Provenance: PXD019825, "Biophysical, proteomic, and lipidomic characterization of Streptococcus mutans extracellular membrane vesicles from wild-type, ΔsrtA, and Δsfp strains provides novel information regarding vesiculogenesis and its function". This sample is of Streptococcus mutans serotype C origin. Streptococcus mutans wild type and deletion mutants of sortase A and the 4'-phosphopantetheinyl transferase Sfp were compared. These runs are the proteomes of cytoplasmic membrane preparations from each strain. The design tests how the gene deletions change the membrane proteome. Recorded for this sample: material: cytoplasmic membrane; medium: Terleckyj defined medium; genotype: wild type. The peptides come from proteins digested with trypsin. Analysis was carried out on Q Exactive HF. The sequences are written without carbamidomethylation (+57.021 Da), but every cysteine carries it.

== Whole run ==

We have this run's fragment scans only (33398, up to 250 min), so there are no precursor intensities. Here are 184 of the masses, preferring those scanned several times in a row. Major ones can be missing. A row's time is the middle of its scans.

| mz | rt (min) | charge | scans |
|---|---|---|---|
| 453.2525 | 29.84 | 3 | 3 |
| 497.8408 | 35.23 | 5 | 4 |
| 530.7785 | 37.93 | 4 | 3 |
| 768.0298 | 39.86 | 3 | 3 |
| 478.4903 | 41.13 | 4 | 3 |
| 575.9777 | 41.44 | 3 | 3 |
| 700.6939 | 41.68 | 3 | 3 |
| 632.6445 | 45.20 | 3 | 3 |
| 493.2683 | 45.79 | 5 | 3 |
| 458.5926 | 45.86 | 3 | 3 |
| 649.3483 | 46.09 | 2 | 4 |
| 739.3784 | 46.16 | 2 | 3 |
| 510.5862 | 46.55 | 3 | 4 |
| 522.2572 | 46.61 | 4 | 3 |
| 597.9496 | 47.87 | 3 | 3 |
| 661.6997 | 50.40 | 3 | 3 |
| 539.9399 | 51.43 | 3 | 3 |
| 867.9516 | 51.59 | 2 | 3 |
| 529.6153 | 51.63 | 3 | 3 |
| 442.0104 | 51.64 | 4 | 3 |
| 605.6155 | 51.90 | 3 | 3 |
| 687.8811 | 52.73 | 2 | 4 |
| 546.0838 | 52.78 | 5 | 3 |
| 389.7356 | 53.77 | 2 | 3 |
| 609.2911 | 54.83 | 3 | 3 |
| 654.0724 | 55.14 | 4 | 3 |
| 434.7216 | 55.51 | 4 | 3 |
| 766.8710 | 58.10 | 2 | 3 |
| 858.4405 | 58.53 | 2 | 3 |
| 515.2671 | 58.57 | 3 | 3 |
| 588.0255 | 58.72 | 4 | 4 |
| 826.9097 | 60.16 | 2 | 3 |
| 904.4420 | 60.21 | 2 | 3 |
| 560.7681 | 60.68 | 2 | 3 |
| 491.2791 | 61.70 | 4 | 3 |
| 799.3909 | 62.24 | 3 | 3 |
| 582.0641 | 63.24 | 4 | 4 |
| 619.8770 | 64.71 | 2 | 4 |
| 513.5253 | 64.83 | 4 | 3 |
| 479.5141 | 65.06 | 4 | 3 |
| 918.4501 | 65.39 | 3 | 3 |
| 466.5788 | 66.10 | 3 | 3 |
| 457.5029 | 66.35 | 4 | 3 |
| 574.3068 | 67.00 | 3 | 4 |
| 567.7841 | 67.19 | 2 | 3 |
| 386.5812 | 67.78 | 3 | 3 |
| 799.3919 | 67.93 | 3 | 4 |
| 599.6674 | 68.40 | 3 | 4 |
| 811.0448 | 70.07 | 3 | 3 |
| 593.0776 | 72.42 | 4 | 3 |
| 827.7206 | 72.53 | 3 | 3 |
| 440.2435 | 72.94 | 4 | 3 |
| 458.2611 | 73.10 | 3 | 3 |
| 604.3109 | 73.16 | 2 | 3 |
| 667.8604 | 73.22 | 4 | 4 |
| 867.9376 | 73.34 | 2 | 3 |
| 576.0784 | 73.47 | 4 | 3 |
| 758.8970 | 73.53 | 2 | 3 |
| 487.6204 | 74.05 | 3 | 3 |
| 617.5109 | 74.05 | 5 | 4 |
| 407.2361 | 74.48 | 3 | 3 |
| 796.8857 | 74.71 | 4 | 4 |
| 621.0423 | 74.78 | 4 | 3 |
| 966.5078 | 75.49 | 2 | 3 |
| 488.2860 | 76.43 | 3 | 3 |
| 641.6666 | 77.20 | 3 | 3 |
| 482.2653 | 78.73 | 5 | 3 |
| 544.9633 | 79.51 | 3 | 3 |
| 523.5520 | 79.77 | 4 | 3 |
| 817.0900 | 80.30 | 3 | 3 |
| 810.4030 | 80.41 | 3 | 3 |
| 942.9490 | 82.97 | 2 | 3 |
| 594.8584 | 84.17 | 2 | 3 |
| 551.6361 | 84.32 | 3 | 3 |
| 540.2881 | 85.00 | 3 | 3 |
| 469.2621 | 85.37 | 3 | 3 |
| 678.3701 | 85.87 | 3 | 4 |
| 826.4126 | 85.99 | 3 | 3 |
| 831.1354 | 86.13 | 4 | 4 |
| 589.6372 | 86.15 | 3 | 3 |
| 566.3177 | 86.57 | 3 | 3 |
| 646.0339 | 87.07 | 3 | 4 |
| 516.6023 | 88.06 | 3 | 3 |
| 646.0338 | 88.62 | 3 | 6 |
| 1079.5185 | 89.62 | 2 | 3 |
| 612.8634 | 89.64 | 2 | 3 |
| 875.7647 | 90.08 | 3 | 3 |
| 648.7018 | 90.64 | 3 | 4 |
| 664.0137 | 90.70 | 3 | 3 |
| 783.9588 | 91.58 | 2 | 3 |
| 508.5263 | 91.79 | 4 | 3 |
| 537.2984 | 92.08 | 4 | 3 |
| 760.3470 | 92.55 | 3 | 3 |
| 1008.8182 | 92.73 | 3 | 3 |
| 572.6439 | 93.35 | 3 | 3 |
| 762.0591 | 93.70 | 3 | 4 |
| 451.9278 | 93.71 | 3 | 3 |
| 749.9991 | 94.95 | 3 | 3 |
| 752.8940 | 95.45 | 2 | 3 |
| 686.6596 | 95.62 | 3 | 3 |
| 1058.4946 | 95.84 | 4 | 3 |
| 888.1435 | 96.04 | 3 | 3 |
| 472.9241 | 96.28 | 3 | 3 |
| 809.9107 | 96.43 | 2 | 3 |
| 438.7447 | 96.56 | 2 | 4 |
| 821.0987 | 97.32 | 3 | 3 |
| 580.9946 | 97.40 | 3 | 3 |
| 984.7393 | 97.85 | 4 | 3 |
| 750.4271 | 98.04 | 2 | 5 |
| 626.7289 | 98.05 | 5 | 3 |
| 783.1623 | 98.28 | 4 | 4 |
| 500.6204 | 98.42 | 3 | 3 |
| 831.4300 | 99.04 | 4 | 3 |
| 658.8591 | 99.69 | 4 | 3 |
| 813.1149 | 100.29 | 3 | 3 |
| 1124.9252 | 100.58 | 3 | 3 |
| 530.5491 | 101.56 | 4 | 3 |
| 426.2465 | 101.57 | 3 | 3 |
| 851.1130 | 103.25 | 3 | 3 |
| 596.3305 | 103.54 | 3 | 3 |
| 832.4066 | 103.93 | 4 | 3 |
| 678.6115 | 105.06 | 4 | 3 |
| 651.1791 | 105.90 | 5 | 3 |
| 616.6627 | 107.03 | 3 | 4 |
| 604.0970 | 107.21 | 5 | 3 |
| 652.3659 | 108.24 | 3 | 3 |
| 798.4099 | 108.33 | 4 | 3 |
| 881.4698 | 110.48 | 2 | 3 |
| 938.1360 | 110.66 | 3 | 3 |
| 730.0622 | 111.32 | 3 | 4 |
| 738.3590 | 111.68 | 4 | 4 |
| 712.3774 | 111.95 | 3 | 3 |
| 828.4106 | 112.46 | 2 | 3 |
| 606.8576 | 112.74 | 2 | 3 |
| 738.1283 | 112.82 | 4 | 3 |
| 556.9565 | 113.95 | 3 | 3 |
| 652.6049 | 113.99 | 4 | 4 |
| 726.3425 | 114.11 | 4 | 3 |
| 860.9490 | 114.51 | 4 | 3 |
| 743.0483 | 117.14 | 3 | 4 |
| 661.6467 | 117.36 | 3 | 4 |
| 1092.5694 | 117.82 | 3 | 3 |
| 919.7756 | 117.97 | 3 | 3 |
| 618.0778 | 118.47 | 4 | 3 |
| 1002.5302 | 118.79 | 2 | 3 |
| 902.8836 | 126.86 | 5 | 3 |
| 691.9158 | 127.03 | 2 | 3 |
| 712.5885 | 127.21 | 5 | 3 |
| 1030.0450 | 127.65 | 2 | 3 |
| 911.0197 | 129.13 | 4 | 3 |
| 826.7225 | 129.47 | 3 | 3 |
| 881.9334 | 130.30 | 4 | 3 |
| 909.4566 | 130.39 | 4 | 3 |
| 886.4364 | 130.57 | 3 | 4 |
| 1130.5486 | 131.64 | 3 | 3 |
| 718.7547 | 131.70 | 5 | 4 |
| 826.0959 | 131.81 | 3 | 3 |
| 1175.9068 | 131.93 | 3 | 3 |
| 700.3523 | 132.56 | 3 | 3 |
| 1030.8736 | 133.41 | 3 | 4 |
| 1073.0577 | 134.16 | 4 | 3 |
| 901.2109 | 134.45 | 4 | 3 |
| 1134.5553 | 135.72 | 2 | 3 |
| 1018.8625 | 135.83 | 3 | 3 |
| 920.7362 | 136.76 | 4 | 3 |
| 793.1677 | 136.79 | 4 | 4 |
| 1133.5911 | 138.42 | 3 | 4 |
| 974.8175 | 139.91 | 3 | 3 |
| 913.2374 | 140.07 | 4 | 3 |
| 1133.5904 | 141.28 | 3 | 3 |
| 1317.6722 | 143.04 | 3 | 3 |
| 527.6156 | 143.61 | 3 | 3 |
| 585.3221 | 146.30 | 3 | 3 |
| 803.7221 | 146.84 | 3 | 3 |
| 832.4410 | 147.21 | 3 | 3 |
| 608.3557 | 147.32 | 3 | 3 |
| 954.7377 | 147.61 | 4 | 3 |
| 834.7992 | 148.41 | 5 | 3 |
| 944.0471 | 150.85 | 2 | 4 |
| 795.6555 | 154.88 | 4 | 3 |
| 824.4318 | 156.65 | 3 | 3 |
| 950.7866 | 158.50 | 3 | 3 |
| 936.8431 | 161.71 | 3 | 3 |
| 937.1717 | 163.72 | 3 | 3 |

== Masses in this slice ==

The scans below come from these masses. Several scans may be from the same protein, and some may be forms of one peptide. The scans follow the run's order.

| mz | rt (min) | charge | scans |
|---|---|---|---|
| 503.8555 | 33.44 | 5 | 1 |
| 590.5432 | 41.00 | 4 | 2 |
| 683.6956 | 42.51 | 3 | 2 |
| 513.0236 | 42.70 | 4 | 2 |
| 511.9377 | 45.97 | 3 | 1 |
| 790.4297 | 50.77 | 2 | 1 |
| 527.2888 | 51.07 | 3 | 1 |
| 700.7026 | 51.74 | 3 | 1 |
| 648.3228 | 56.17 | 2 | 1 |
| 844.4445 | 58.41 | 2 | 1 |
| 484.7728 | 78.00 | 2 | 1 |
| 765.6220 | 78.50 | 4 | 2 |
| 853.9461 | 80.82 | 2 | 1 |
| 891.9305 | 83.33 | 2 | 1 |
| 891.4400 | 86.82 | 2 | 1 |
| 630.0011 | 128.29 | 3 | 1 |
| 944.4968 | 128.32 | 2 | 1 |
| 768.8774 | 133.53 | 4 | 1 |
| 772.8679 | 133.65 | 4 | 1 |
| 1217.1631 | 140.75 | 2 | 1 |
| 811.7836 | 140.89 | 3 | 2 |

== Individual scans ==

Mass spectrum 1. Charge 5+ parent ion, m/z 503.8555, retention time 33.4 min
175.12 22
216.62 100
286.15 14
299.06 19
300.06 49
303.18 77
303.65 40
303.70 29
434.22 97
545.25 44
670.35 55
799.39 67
Fragment assignments: y1 +R at 175.12; y2 +Q at 303.18; y3 +M at 434.22; b6 at 670.35; b7 +E at 799.39; y2-NH3 at 286.15; y4-NH3 at 545.25
ID: RVGLEDEINKKPNQMSGGQMQR, probability 60% / anything else, probability 40%
Source protein: ATP-binding cassette domain-containing protein (IGS65_001580, A0AAX1K491), if the peptide is right

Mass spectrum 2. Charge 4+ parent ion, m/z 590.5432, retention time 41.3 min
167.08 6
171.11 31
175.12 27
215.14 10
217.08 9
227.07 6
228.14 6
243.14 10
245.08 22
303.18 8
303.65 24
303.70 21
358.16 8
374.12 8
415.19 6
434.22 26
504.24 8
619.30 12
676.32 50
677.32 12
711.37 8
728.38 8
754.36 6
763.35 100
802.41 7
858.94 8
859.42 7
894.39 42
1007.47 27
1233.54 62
Fragment assignments: y1 +R at 175.12; y2 +Q at 303.18; y3 +M at 434.22; y5 +GQ at 619.30; y6 +G at 676.32; y7 +S at 763.35; y8 +M at 894.39; y11 +PNQ at 1233.54; y15++ at 858.94; int(GL) at 171.11; int(ED-CO) at 217.08; int(ED-H2O) at 227.07; int(IN) at 228.14; int(NK) at 243.14; int(ED) at 245.08; int(LED) at 358.16; int(EDE) at 374.12
ID: VGLEDEINKKPNQMSGGQMQR, probability 99%
Source protein: ATP-binding cassette domain-containing protein (IGS65_001580, A0AAX1K491)

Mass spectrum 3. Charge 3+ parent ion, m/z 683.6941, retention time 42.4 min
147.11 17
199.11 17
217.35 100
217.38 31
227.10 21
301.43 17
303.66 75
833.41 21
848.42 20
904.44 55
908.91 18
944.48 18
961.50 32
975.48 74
Fragment assignments: y1 +K at 147.11; y7 at 833.41; y8 +A at 904.44; y9 +A at 975.48; b8 at 848.42; b9 +L at 961.50; b9-NH3 at 944.48
ID: SSNKNFIGLLAANSNENKK, probability 90%
Source protein: ATP-binding cassette domain-containing protein (IGS65_001580, A0AAX1K491)

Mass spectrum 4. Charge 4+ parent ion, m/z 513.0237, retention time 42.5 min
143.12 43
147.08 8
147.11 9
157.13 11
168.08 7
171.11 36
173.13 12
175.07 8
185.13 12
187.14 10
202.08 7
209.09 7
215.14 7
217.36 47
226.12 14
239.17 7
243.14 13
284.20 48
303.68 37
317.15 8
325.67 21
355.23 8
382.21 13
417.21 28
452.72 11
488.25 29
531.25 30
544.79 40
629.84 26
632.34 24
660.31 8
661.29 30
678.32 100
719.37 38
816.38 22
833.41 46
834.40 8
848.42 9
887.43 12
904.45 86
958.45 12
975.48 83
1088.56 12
Same neutral mass as scan 3, at another charge and at about the same time. The peaks in common include that scan's b8, y1, y7, y8 and y9.
Fragment assignments: y1 +K at 147.11; y5 at 632.34; y6 +S at 719.37; y7 +N at 833.41; y8 +A at 904.45; y8++ at 452.72; y9 +A at 975.48; y9++ at 488.25; y10 +L at 1088.56; y10++ at 544.79; y12++ +GL at 629.84; b2 +SS at 175.07; b4 +NK at 417.21; b5 +N at 531.25; b6 +F at 678.32; b8 +IG at 848.42; y7-NH3 at 816.38; y8-NH3 at 887.43; y9-NH3 at 958.45; b6-H2O at 660.31; b6-NH3 at 661.29; a2 at 147.08; int(IG-CO) at 143.12; int(LA-CO) at 157.13; int(IG) at 171.11; int(LA) at 185.13; int(SN) at 202.08; int(NK) at 243.14; int(IGL) at 284.20; int(GLLA) at 355.23
ID: SSNKNFIGLLAANSNENKK, probability 99%
Source protein: ATP-binding cassette domain-containing protein (IGS65_001580, A0AAX1K491)

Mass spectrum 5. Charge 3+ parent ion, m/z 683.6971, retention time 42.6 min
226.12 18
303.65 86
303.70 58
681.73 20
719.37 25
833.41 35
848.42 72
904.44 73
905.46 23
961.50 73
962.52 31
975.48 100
Same neutral mass as scan 4, at another charge and at about the same time. The peaks in common include scan 4's b8, y6, y7, y8 and y9.
Fragment assignments: y6 at 719.37; y7 +N at 833.41; y8 +A at 904.44; y9 +A at 975.48; b8 at 848.42; b9 +L at 961.50
ID: SSNKNFIGLLAANSNENKK, probability 90%
Source protein: ATP-binding cassette domain-containing protein (IGS65_001580, A0AAX1K491)

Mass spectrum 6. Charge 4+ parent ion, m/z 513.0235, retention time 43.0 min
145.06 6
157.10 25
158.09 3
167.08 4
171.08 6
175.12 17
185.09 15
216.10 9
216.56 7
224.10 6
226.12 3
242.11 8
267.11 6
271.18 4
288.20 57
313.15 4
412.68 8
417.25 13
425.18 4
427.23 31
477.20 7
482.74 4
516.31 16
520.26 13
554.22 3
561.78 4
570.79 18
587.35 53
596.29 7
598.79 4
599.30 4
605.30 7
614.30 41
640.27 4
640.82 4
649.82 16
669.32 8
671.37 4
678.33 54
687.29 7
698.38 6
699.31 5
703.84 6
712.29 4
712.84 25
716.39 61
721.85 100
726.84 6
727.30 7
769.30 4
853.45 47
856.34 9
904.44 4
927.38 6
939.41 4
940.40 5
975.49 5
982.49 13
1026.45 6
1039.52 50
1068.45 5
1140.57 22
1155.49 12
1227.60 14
Same precursor as scan 4. Recurring here: that scan's b6, y8 and y9.
Fragment assignments: y8 at 904.44; y9 +A at 975.49; b6 at 678.33
ID: SSNKNFIGLLAANSNENKK, probability 60% / anything else, probability 40%
Source protein: ATP-binding cassette domain-containing protein (IGS65_001580, A0AAX1K491), if the peptide is right

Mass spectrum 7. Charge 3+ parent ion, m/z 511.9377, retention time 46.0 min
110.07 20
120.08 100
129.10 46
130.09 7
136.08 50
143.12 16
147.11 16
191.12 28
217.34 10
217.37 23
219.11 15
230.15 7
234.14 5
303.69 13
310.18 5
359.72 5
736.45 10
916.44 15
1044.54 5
Fragment assignments: y1 +K at 147.11; y2 +Y at 310.18; y7 at 916.44; y8 +K at 1044.54; b2 +FA at 219.11; y1-H2O at 129.10; y1-NH3 at 130.09; a2 at 191.12; int(TK) at 230.15; immonium F at 120.08; immonium Y at 136.08
ID: FAAVTKDIQYSYK, probability 90%
Source protein: ATP-binding cassette domain-containing protein (IGS65_001580, A0AAX1K491)

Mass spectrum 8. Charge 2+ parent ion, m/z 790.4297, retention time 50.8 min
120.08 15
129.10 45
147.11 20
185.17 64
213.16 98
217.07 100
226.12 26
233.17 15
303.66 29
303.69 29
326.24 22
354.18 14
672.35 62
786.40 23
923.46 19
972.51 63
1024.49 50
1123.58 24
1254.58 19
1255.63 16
Fragment assignments: y1 +K at 147.11; y6 at 672.35; y7 +N at 786.40; y8 +H at 923.46; y9 +T at 1024.49; y10 +V at 1123.58; b2 +LV at 213.16; b3 +I at 326.24; y1-H2O at 129.10; a2 at 185.17
ID: LVIMVTHNPDLAEK, probability 99%
Source protein: ATP-binding cassette domain-containing protein (IGS65_001580, A0AAX1K491)

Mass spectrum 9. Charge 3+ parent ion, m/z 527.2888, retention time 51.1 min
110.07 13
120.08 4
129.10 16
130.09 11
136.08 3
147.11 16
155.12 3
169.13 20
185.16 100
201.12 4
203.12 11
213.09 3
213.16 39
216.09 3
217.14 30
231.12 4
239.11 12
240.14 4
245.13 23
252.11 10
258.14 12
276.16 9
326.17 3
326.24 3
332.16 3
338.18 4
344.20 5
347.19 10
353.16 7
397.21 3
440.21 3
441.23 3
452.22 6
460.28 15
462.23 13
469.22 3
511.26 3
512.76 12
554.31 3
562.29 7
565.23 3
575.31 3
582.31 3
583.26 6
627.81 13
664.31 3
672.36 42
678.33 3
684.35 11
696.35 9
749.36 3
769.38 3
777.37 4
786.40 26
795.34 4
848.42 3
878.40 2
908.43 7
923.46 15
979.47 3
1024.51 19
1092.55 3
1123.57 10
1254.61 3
Same neutral mass as scan 8, in a different charge state and at about the same time. Recurring here: that scan's b2, b3, y1, y6, y7, y8, y9 and y10.
Fragment assignments: y1 +K at 147.11; y2 +E at 276.16; y3 +A at 347.19; y4 +L at 460.28; y5 +D at 575.31; y6 +P at 672.36; y7 +N at 786.40; y8 +H at 923.46; y8++ at 462.23; y9 +T at 1024.51; y9++ at 512.76; y10 +V at 1123.57; y10++ at 562.29; y11 +M at 1254.61; y11++ at 627.81; y12++ +I at 684.35; b2 +LV at 213.16; b3 +I at 326.24; y1-H2O at 129.10; y1-NH3 at 130.09; y2-H2O at 258.14; y7-NH3 at 769.38; a2 at 185.16; int(VT) at 201.12; int(MV-CO) at 203.12; int(PD) at 213.09; int(IM-CO) at 217.14; int(MV) at 231.12; int(TH) at 239.11; int(IM) at 245.13; int(HN) at 252.11; int(PDL) at 326.17; int(MVT) at 332.16; int(VTH) at 338.18; int(VIM) at 344.20; int(THN) at 353.16; int(PDLA) at 397.21; int(NPDL) at 440.21; int(VTHN) at 452.22; int(MVTH) at 469.22; immonium H at 110.07
ID: LVIMVTHNPDLAEK, probability 99%
Source protein: ATP-binding cassette domain-containing protein (IGS65_001580, A0AAX1K491)

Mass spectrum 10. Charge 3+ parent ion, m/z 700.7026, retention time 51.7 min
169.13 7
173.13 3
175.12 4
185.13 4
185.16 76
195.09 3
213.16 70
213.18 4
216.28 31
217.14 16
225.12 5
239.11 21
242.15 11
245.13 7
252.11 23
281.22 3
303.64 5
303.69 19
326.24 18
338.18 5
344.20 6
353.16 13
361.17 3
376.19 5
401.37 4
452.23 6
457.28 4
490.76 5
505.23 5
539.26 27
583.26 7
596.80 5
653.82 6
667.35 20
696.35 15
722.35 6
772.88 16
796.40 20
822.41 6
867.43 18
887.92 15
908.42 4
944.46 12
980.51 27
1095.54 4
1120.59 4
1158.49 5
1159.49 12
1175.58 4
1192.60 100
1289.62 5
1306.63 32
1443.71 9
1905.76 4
Relative to scan 8, the neutral mass is about 520.24 Da heavier. The peaks in common include scan 8's b2 and b3. Shifted by that mass: that scan's y1 to 667.35 (y5 here), y6 to 1192.60 (y10 here), y7 to 1306.63 (y11 here), y8 to 1443.71 (y12 here).
Fragment assignments: y1 +R at 175.12; y3 +SN at 376.19; y4 +Y at 539.26; y5 +K at 667.35; y6 +E at 796.40; y7 +A at 867.43; y8 +L at 980.51; y8++ at 490.76; y9 +D at 1095.54; y10 +P at 1192.60; y10++ at 596.80; y11 +N at 1306.63; y11++ at 653.82; y12 +H at 1443.71; y12++ at 722.35; y13++ +T at 772.88; y14++ +V at 822.41; y15++ +M at 887.92; y16++ +I at 944.46; b2 +LV at 213.16; b3 +I at 326.24; b4 +M at 457.28; b10 at 1120.59; y10-NH3 at 1175.58; y11-NH3 at 1289.62; a2 at 185.16; int(LA) at 185.13; int(IM-CO) at 217.14; int(TH) at 239.11; int(IM) at 245.13; int(HN) at 252.11; int(VTH) at 338.18; int(VIM) at 344.20; int(THN) at 353.16; int(VTHN) at 452.23
ID: LVIMVTHNPDLAEKYSNR, probability 99%
Source protein: ATP-binding cassette domain-containing protein (IGS65_001580, A0AAX1K491)

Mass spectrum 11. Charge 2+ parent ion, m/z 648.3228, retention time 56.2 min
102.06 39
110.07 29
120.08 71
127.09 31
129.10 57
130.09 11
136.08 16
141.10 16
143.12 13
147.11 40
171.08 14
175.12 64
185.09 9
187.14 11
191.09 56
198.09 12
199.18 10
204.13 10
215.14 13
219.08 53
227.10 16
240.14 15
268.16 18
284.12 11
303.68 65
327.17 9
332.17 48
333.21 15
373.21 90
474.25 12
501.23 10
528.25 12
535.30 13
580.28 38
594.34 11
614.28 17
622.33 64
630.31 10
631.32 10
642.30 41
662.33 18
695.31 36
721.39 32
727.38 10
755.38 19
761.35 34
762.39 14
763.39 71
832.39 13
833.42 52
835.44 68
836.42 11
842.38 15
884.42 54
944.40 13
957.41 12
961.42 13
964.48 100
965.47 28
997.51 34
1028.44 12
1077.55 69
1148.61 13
Fragment assignments: y1 +R at 175.12; y4 +VNF at 535.30; y5 +S at 622.33; y6 +V at 721.39; y7 +N at 835.44; y8 +E at 964.48; y9 +L at 1077.55; y10 +A at 1148.61; b2 +M[Oxidation]A at 219.08; b3 +L at 332.17; b7 at 761.35; b3-CH4SO at 268.16; a2 at 191.09; immonium E at 102.06; immonium F at 120.08
ID: M[Oxidation]ALENVSVNFR, probability 99%
Source protein: ATP-binding cassette domain-containing protein (IGS65_001580, A0AAX1K491)

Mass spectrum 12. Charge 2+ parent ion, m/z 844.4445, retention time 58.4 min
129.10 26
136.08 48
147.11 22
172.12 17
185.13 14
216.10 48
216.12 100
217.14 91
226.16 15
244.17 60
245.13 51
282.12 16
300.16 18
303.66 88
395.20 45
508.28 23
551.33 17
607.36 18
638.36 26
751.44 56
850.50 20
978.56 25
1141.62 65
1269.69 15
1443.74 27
Fragment assignments: y1 +K at 147.11; y2 +P at 244.17; y5 +GHL at 551.33; y6 +S at 638.36; y7 +I at 751.44; y8 +V at 850.50; y9 +Q at 978.56; y10 +Y at 1141.62; y11 +Q at 1269.69; y13 +SS at 1443.74; b2 +ML at 245.13; y1-H2O at 129.10; a2 at 217.14; int(ISGH) at 395.20; immonium Y at 136.08
ID: MLSSQYQVISGHLPK, probability 99%
Source protein: ATP-binding cassette domain-containing protein (IGS65_001580, A0AAX1K491)

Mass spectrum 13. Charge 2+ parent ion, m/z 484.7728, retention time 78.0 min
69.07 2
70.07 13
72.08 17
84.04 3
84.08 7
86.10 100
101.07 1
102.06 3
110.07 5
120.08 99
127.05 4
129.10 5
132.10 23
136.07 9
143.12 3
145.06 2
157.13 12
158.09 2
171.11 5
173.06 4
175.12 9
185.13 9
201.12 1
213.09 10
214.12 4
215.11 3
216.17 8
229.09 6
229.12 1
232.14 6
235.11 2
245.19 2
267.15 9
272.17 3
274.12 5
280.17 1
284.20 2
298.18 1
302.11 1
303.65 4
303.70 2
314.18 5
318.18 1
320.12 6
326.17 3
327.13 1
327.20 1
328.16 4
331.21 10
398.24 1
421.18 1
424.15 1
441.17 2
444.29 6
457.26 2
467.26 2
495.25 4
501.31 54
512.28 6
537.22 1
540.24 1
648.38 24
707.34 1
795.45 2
Fragment assignments: y1 +L at 132.10; y2 +I at 245.19; y4 +PD at 457.26; b2 +AL at 185.13; b3 +V at 284.20; b4 +N at 398.24; b5 +N at 512.28; b5-NH3 at 495.25; b7-NH3 at 707.34; a2 at 157.13; int(PDI) at 326.17; int(NPD) at 327.13; int(LVN) at 327.20; int(VNN) at 328.16; int(NNPD) at 441.17; immonium P at 70.07; immonium V at 72.08; immonium L/I at 86.10
ID: ALVNNPDIL, probability 80% / anything else, probability 20%
Source protein: ATP-binding cassette domain-containing protein (IGS65_001580, A0AAX1K491), if the peptide is right

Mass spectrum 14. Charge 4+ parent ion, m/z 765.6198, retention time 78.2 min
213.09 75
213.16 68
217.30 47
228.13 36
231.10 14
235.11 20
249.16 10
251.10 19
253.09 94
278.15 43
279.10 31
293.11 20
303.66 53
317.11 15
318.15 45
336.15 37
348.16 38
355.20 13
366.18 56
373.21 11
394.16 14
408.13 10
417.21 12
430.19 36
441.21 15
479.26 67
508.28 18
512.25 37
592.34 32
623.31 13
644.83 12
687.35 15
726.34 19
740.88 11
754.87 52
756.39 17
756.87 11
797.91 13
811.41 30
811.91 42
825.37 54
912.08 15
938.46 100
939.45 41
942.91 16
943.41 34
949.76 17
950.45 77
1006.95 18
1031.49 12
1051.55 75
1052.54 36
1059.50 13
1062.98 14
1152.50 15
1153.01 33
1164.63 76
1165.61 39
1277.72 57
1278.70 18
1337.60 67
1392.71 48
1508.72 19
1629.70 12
Fragment assignments: y2 +MK at 278.15; y3 +Y at 441.21; y4 +A at 512.25; y16++ at 942.91; y17++ +K at 1006.95; y19++ +YQ at 1152.50; b2 +LV at 213.16; b21+++ at 811.41; y16++ 13C at 943.41
ID: LVINSDLYQKEGNAWIDRSDNDAYMK selected as M+1, probability 80% / LVIN[Deamidated]SDLYQKEGNAWIDRSDNDAYMK, probability 5% / anything else, probability 15%
A deamidated peptide is hard to tell from a heavier isotope of the unmodified one.
Source protein: ATP-binding cassette domain-containing protein (IGS65_001580, A0AAX1K491)

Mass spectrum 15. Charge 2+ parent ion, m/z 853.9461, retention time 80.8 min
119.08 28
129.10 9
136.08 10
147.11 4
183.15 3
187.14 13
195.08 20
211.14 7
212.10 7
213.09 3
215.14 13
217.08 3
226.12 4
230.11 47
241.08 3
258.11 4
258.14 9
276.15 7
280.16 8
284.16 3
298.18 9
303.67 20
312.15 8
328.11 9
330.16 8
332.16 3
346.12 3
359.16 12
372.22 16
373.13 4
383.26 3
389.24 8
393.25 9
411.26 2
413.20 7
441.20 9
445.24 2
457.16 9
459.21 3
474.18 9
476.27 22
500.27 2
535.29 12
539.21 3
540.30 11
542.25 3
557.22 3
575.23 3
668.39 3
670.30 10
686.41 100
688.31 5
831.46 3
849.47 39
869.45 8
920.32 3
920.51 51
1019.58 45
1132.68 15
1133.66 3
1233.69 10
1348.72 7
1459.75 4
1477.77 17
Fragment assignments: y1 +K at 147.11; y2 +E at 276.15; y3 +I at 389.24; y4 +S at 476.27; y6 +PL at 686.41; y7 +Y at 849.47; y8 +A at 920.51; y9 +V at 1019.58; y11 +TL at 1233.69; y12 +D at 1348.72; y13 +E at 1477.77; b2 +TQ at 230.11; b3 +E at 359.16; b4 +D at 474.18; b5 +T at 575.23; b6 +L at 688.31; y1-H2O at 129.10; y2-H2O at 258.14; y6-H2O at 668.39; y7-H2O at 831.46; y13-H2O at 1459.75; b2-H2O at 212.10; b2-NH3 at 213.09; b4-NH3 at 457.16; b5-H2O at 557.22; b6-H2O at 670.30; int(PL-CO) at 183.15; int(TL-CO) at 187.14; int(PL) at 211.14; int(TL) at 215.14; int(DT) at 217.08; int(QE) at 258.11; int(PLS-H2O) at 280.16; int(PLS) at 298.18; int(DTL-H2O) at 312.15; int(EDT-H2O) at 328.11; int(DTL) at 330.16; int(AYP) at 332.16; int(EDT) at 346.12; int(QED) at 373.13; int(PLSI) at 411.26; int(AYPL) at 445.24; int(EDTL) at 459.21; int(PLSIE) at 540.30; immonium Y at 136.08
ID: TQEDTLVAYPLSIEK, probability 99%
Source protein: ATP-binding cassette domain-containing protein (IGS65_001580, A0AAX1K491)

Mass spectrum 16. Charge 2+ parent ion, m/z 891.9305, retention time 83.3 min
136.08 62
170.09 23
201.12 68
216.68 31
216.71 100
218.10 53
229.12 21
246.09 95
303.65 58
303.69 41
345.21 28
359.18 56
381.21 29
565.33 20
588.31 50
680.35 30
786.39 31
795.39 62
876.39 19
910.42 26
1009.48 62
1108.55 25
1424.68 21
Fragment assignments: y3 +SFK at 381.21; y5 +LA at 565.33; y6 +D at 680.35; y7 +N[Deamidated] at 795.39; y8 +D at 910.42; y9 +V at 1009.48; y10 +V at 1108.55; y13 +STQ at 1424.68; b2 +NM at 246.09; b3 +I at 359.18; a2 at 218.10; int(IS) at 201.12
ID: NMISTQVVDN[Deamidated]DLASFK, probability 98%
Source protein: ATP-binding cassette domain-containing protein (IGS65_001580, A0AAX1K491)

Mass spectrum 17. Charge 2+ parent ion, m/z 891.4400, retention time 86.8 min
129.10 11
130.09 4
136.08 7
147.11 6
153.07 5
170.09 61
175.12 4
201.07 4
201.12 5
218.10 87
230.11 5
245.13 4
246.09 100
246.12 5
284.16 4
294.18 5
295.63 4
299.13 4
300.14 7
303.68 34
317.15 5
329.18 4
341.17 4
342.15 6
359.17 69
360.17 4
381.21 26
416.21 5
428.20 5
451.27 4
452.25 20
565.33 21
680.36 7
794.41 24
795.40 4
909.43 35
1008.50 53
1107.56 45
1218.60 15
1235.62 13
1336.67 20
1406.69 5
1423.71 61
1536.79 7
Relative to scan 16, this peptide measures about 0.98 Da lighter. Recurring here: scan 16's b2, b3, y3, y5 and y6. Shifted by that mass: scan 16's y7 to 794.41, y8 to 909.43, y9 to 1008.50, y10 to 1107.56, y13 to 1423.71.
Fragment assignments: y1 +K at 147.11; y2 +F at 294.18; y3 +S at 381.21; y4 +A at 452.25; y5 +L at 565.33; y6 +D at 680.36; y7 +N at 794.41; y8 +D at 909.43; y9 +V at 1008.50; y10 +V at 1107.56; y11 +Q at 1235.62; y12 +T at 1336.67; y13 +S at 1423.71; y14 +I at 1536.79; b2 +NM at 246.09; b3 +I at 359.17; y1-H2O at 129.10; y1-NH3 at 130.09; y11-NH3 at 1218.60; y13-NH3 at 1406.69; b3-H2O at 341.17; b3-NH3 at 342.15; b4-H2O at 428.20; a2 at 218.10; int(IS) at 201.12; int(TQ) at 230.11; int(MI) at 245.13; int(STQ-H2O) at 299.13; int(STQ) at 317.15; int(TQV) at 329.18; int(STQV) at 416.21
ID: NMISTQVVDNDLASFK, probability 99%
Source protein: ATP-binding cassette domain-containing protein (IGS65_001580, A0AAX1K491)

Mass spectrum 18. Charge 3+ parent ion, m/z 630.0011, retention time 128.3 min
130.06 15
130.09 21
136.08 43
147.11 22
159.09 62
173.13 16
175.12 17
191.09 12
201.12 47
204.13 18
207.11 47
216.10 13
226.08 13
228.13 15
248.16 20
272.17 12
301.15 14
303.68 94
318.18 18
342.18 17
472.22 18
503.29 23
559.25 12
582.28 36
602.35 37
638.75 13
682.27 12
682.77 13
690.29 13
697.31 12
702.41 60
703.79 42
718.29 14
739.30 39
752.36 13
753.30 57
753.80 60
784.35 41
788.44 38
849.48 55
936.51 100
Fragment assignments: y1 +K at 147.11; y2 +T at 248.16; y6 at 702.41; y7 +F at 849.48; y8 +S at 936.51; b7 at 752.36; y1-NH3 at 130.09; a2 at 191.09; int(NNL) at 342.18
ID: MSFTTALSLSFNNLLTK, probability 90%
Source protein: ATP-binding cassette domain-containing protein (IGS65_001580, A0AAX1K491)

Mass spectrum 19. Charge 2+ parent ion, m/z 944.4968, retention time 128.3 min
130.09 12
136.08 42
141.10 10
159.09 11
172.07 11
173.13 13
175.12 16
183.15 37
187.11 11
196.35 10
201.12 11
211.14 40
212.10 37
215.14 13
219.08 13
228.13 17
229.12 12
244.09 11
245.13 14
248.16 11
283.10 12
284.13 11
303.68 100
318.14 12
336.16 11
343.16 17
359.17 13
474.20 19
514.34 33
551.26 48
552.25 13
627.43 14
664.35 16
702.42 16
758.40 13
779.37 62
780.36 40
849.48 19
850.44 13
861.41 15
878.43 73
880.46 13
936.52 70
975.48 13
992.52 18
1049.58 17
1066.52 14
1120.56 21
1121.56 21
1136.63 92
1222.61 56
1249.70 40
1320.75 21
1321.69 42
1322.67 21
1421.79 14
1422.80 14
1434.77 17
The same neutral mass as scan 18, at another charge and at about the same time. The peaks in common include that scan's y2, y6, y7 and y8.
Fragment assignments: y2 +TK at 248.16; y6 at 702.42; y7 +F at 849.48; y8 +S at 936.52; y9 +L at 1049.58; y10 +S at 1136.63; y11 +L at 1249.70; y12 +A at 1320.75; y13 +T at 1421.79; b2 +MS at 219.08; y1-NH3 at 130.09; int(SFT-H2O) at 318.14; int(SFT) at 336.16; y13 13C at 1422.80
ID: MSFTTALSLSFNNLLTK, probability 99%
Source protein: ATP-binding cassette domain-containing protein (IGS65_001580, A0AAX1K491)

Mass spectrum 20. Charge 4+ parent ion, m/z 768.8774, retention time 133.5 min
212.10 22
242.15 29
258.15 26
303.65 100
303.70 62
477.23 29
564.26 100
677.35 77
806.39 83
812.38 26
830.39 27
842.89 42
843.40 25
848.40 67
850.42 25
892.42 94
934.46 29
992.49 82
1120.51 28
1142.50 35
Fragment assignments: y4 at 477.23; y5 +S at 564.26; y6 +L at 677.35; y7 +E at 806.39; y9 +WQ at 1120.51; y14++ at 842.89; y15++ +V at 892.42; y17++ +TV at 992.49; b8 at 848.40; y2-H2O at 258.15; b8-H2O at 830.39; int(IQ) at 242.15
ID: DLKDTSTSIQTVVSNLDIWQELSSNEK with a sodium ion in place of a proton (+21.982 Da); the site is not settled, probability 40% / anything else, probability 60%
Source protein: ATP-binding cassette domain-containing protein (IGS65_001580, A0AAX1K491), if the peptide is right

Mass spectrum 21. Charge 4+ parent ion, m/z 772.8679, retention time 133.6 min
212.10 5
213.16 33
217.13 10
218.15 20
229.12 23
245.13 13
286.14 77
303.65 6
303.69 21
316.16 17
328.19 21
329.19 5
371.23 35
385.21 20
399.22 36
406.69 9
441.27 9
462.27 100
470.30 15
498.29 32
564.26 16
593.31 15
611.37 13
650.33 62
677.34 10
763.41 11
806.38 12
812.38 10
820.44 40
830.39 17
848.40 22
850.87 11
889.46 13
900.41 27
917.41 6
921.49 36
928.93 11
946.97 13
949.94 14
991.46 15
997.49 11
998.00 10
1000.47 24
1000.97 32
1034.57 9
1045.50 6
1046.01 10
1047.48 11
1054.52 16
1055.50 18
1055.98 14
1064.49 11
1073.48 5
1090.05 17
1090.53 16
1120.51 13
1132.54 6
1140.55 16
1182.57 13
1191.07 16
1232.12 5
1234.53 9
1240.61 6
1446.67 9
Fragment assignments: y5 at 564.26; y6 +L at 677.34; y7 +E at 806.38; y9 +WQ at 1120.51; y14++ at 850.87; y15++ +V at 900.41; y16++ +V at 949.94; y17++ +T at 1000.47; y18++ +Q at 1064.49; b2 +DL at 229.12; b8 at 848.40; y8-NH3 at 917.41; y17-H2O++ at 991.46; y18-H2O++ at 1055.50; y18-NH3++ at 1055.98; b8-H2O at 830.39; y17++ 13C at 1000.97
ID: DLKDTSTSIQTVVSNLDIWQELSSNEK, carrying a calcium ion in place of two protons (+37.947 Da) at an undetermined site, probability 40% / anything else, probability 60%
Source protein: ATP-binding cassette domain-containing protein (IGS65_001580, A0AAX1K491), if the peptide is right

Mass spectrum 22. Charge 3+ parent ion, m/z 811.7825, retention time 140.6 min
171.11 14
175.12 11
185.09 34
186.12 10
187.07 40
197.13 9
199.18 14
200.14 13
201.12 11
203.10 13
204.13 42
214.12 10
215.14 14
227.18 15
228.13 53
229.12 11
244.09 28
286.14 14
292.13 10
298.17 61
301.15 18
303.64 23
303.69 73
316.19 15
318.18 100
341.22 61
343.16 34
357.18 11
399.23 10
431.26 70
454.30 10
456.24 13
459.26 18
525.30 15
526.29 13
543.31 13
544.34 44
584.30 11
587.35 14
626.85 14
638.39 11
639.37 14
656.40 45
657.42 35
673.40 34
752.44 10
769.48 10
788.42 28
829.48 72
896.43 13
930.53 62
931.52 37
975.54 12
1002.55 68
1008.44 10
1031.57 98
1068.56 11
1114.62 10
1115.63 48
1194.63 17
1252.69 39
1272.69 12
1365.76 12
Fragment assignments: y2 +GK at 204.13; y3 +N at 318.18; y4 +I at 431.26; y5 +L at 544.34; y6 +L at 657.42; y8 +GD at 829.48; y9 +T at 930.53; y10 +T at 1031.57; y11 +Y at 1194.63; b2 +TT at 203.10; b3 +L at 316.19; b5 +LN at 543.31; b6 +I at 656.40; b7 +I at 769.48; y2-H2O at 186.12; y3-NH3 at 301.15; b2-H2O at 185.09; b3-H2O at 298.17; b5-H2O at 525.30; b5-NH3 at 526.29; b6-H2O at 638.39; b6-NH3 at 639.37; b7-NH3 at 752.44; int(IG) at 171.11; int(TL-H2O) at 197.13; int(LL-CO) at 199.18; int(LN-CO) at 200.14; int(LD-CO) at 201.12; int(TL) at 215.14; int(LL) at 227.18; int(LN) at 228.13; int(LD) at 229.12; int(DQ) at 244.09; int(GLD) at 286.14; int(QY) at 292.13; int(LLN) at 341.22; int(GGLD) at 343.16; int(LDQ) at 357.18; int(LLNI) at 454.30
ID: TTLLNIIGGLDQYTTGDLLINGK, probability 99%
Source protein: ATP-binding cassette domain-containing protein (IGS65_001580, A0AAX1K491)

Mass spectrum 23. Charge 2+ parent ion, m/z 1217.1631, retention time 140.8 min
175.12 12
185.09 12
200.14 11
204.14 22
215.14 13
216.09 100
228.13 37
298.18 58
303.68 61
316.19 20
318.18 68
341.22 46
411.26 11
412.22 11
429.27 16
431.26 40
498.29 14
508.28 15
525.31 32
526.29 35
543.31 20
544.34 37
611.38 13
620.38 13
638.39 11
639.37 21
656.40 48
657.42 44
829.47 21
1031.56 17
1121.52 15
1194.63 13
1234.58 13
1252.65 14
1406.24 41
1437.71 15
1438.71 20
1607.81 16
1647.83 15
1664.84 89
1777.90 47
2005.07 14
Same neutral mass as scan 22, at another charge and at about the same time. Recurring here: scan 22's y2, y3, y4, y5, y6, y8, y10 and y11.
Fragment assignments: y2 +GK at 204.14; y3 +N at 318.18; y4 +I at 431.26; y5 +L at 544.34; y6 +L at 657.42; y8 +GD at 829.47; y10 +TT at 1031.56; y11 +Y at 1194.63; y13 +DQ at 1437.71; y15 +GL at 1607.81; y16 +G at 1664.84; y17 +I at 1777.90; y19 +NI at 2005.07; b3 +TTL at 316.19; b4 +L at 429.27; b5 +N at 543.31; b6 +I at 656.40; y16-NH3 at 1647.83; b2-H2O at 185.09; b3-H2O at 298.18; b4-H2O at 411.26; b5-H2O at 525.31; b5-NH3 at 526.29; b6-H2O at 638.39; b6-NH3 at 639.37; int(LN-CO) at 200.14; int(TL) at 215.14; int(LN) at 228.13; int(LLN) at 341.22; y13 13C at 1438.71
ID: TTLLNIIGGLDQYTTGDLLINGK, probability 99%
Source protein: ATP-binding cassette domain-containing protein (IGS65_001580, A0AAX1K491)

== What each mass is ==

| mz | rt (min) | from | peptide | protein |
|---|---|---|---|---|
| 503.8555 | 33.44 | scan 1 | RVGLEDEINKKPNQMSGGQMQR (uncertain) | ATP-binding cassette domain-containing protein (A0AAX1K491), if the peptide is right |
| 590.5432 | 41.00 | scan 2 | VGLEDEINKKPNQMSGGQMQR | ATP-binding cassette domain-containing protein (A0AAX1K491) |
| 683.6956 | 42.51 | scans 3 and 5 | SSNKNFIGLLAANSNENKK | ATP-binding cassette domain-containing protein (A0AAX1K491) |
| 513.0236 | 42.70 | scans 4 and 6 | SSNKNFIGLLAANSNENKK | ATP-binding cassette domain-containing protein (A0AAX1K491) |
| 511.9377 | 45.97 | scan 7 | FAAVTKDIQYSYK | ATP-binding cassette domain-containing protein (A0AAX1K491) |
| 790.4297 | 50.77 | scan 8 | LVIMVTHNPDLAEK | ATP-binding cassette domain-containing protein (A0AAX1K491) |
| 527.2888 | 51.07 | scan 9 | LVIMVTHNPDLAEK | ATP-binding cassette domain-containing protein (A0AAX1K491) |
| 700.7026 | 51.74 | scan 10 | LVIMVTHNPDLAEKYSNR | ATP-binding cassette domain-containing protein (A0AAX1K491) |
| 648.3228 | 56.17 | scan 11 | M[Oxidation]ALENVSVNFR | ATP-binding cassette domain-containing protein (A0AAX1K491) |
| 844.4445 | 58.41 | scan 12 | MLSSQYQVISGHLPK | ATP-binding cassette domain-containing protein (A0AAX1K491) |
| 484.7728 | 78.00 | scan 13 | ALVNNPDIL (uncertain) | ATP-binding cassette domain-containing protein (A0AAX1K491), if the peptide is right |
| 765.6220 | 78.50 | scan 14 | LVINSDLYQKEGNAWIDRSDNDAYMK selected as M+1 (uncertain) | ATP-binding cassette domain-containing protein (A0AAX1K491) |
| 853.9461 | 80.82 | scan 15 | TQEDTLVAYPLSIEK | ATP-binding cassette domain-containing protein (A0AAX1K491) |
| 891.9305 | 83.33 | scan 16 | NMISTQVVDN[Deamidated]DLASFK | ATP-binding cassette domain-containing protein (A0AAX1K491) |
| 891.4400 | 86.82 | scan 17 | NMISTQVVDNDLASFK | ATP-binding cassette domain-containing protein (A0AAX1K491) |
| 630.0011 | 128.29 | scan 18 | MSFTTALSLSFNNLLTK | ATP-binding cassette domain-containing protein (A0AAX1K491) |
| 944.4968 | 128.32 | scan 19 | MSFTTALSLSFNNLLTK | ATP-binding cassette domain-containing protein (A0AAX1K491) |
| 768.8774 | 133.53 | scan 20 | DLKDTSTSIQTVVSNLDIWQELSSNEK, carrying a sodium ion in place of a proton (+21.982 Da) at an undetermined site (only a guess) | ATP-binding cassette domain-containing protein (A0AAX1K491), if the peptide is right |
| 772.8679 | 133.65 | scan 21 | DLKDTSTSIQTVVSNLDIWQELSSNEK + a calcium ion in place of two protons (+37.947 Da) (site open) (only a guess) | ATP-binding cassette domain-containing protein (A0AAX1K491), if the peptide is right |
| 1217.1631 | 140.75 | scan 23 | TTLLNIIGGLDQYTTGDLLINGK | ATP-binding cassette domain-containing protein (A0AAX1K491) |
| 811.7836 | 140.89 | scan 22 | TTLLNIIGGLDQYTTGDLLINGK | ATP-binding cassette domain-containing protein (A0AAX1K491) |

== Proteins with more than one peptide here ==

- Scans 2, 3, 4, 5, 7, 8, 9, 10, 11, 12, 14, 15, 16, 17, 18, 19, 22 and 23: 12 peptides of ATP-binding cassette domain-containing protein (IGS65_001580, A0AAX1K491). These scans cover residues 19-29, 45-67, 129-149, 192-209, 242-258, 293-326, 344-359, 369-381, 433-447 and 503-528 of its 842 residues. Scans 1, 6, 13, 20 and 21 may belong here too.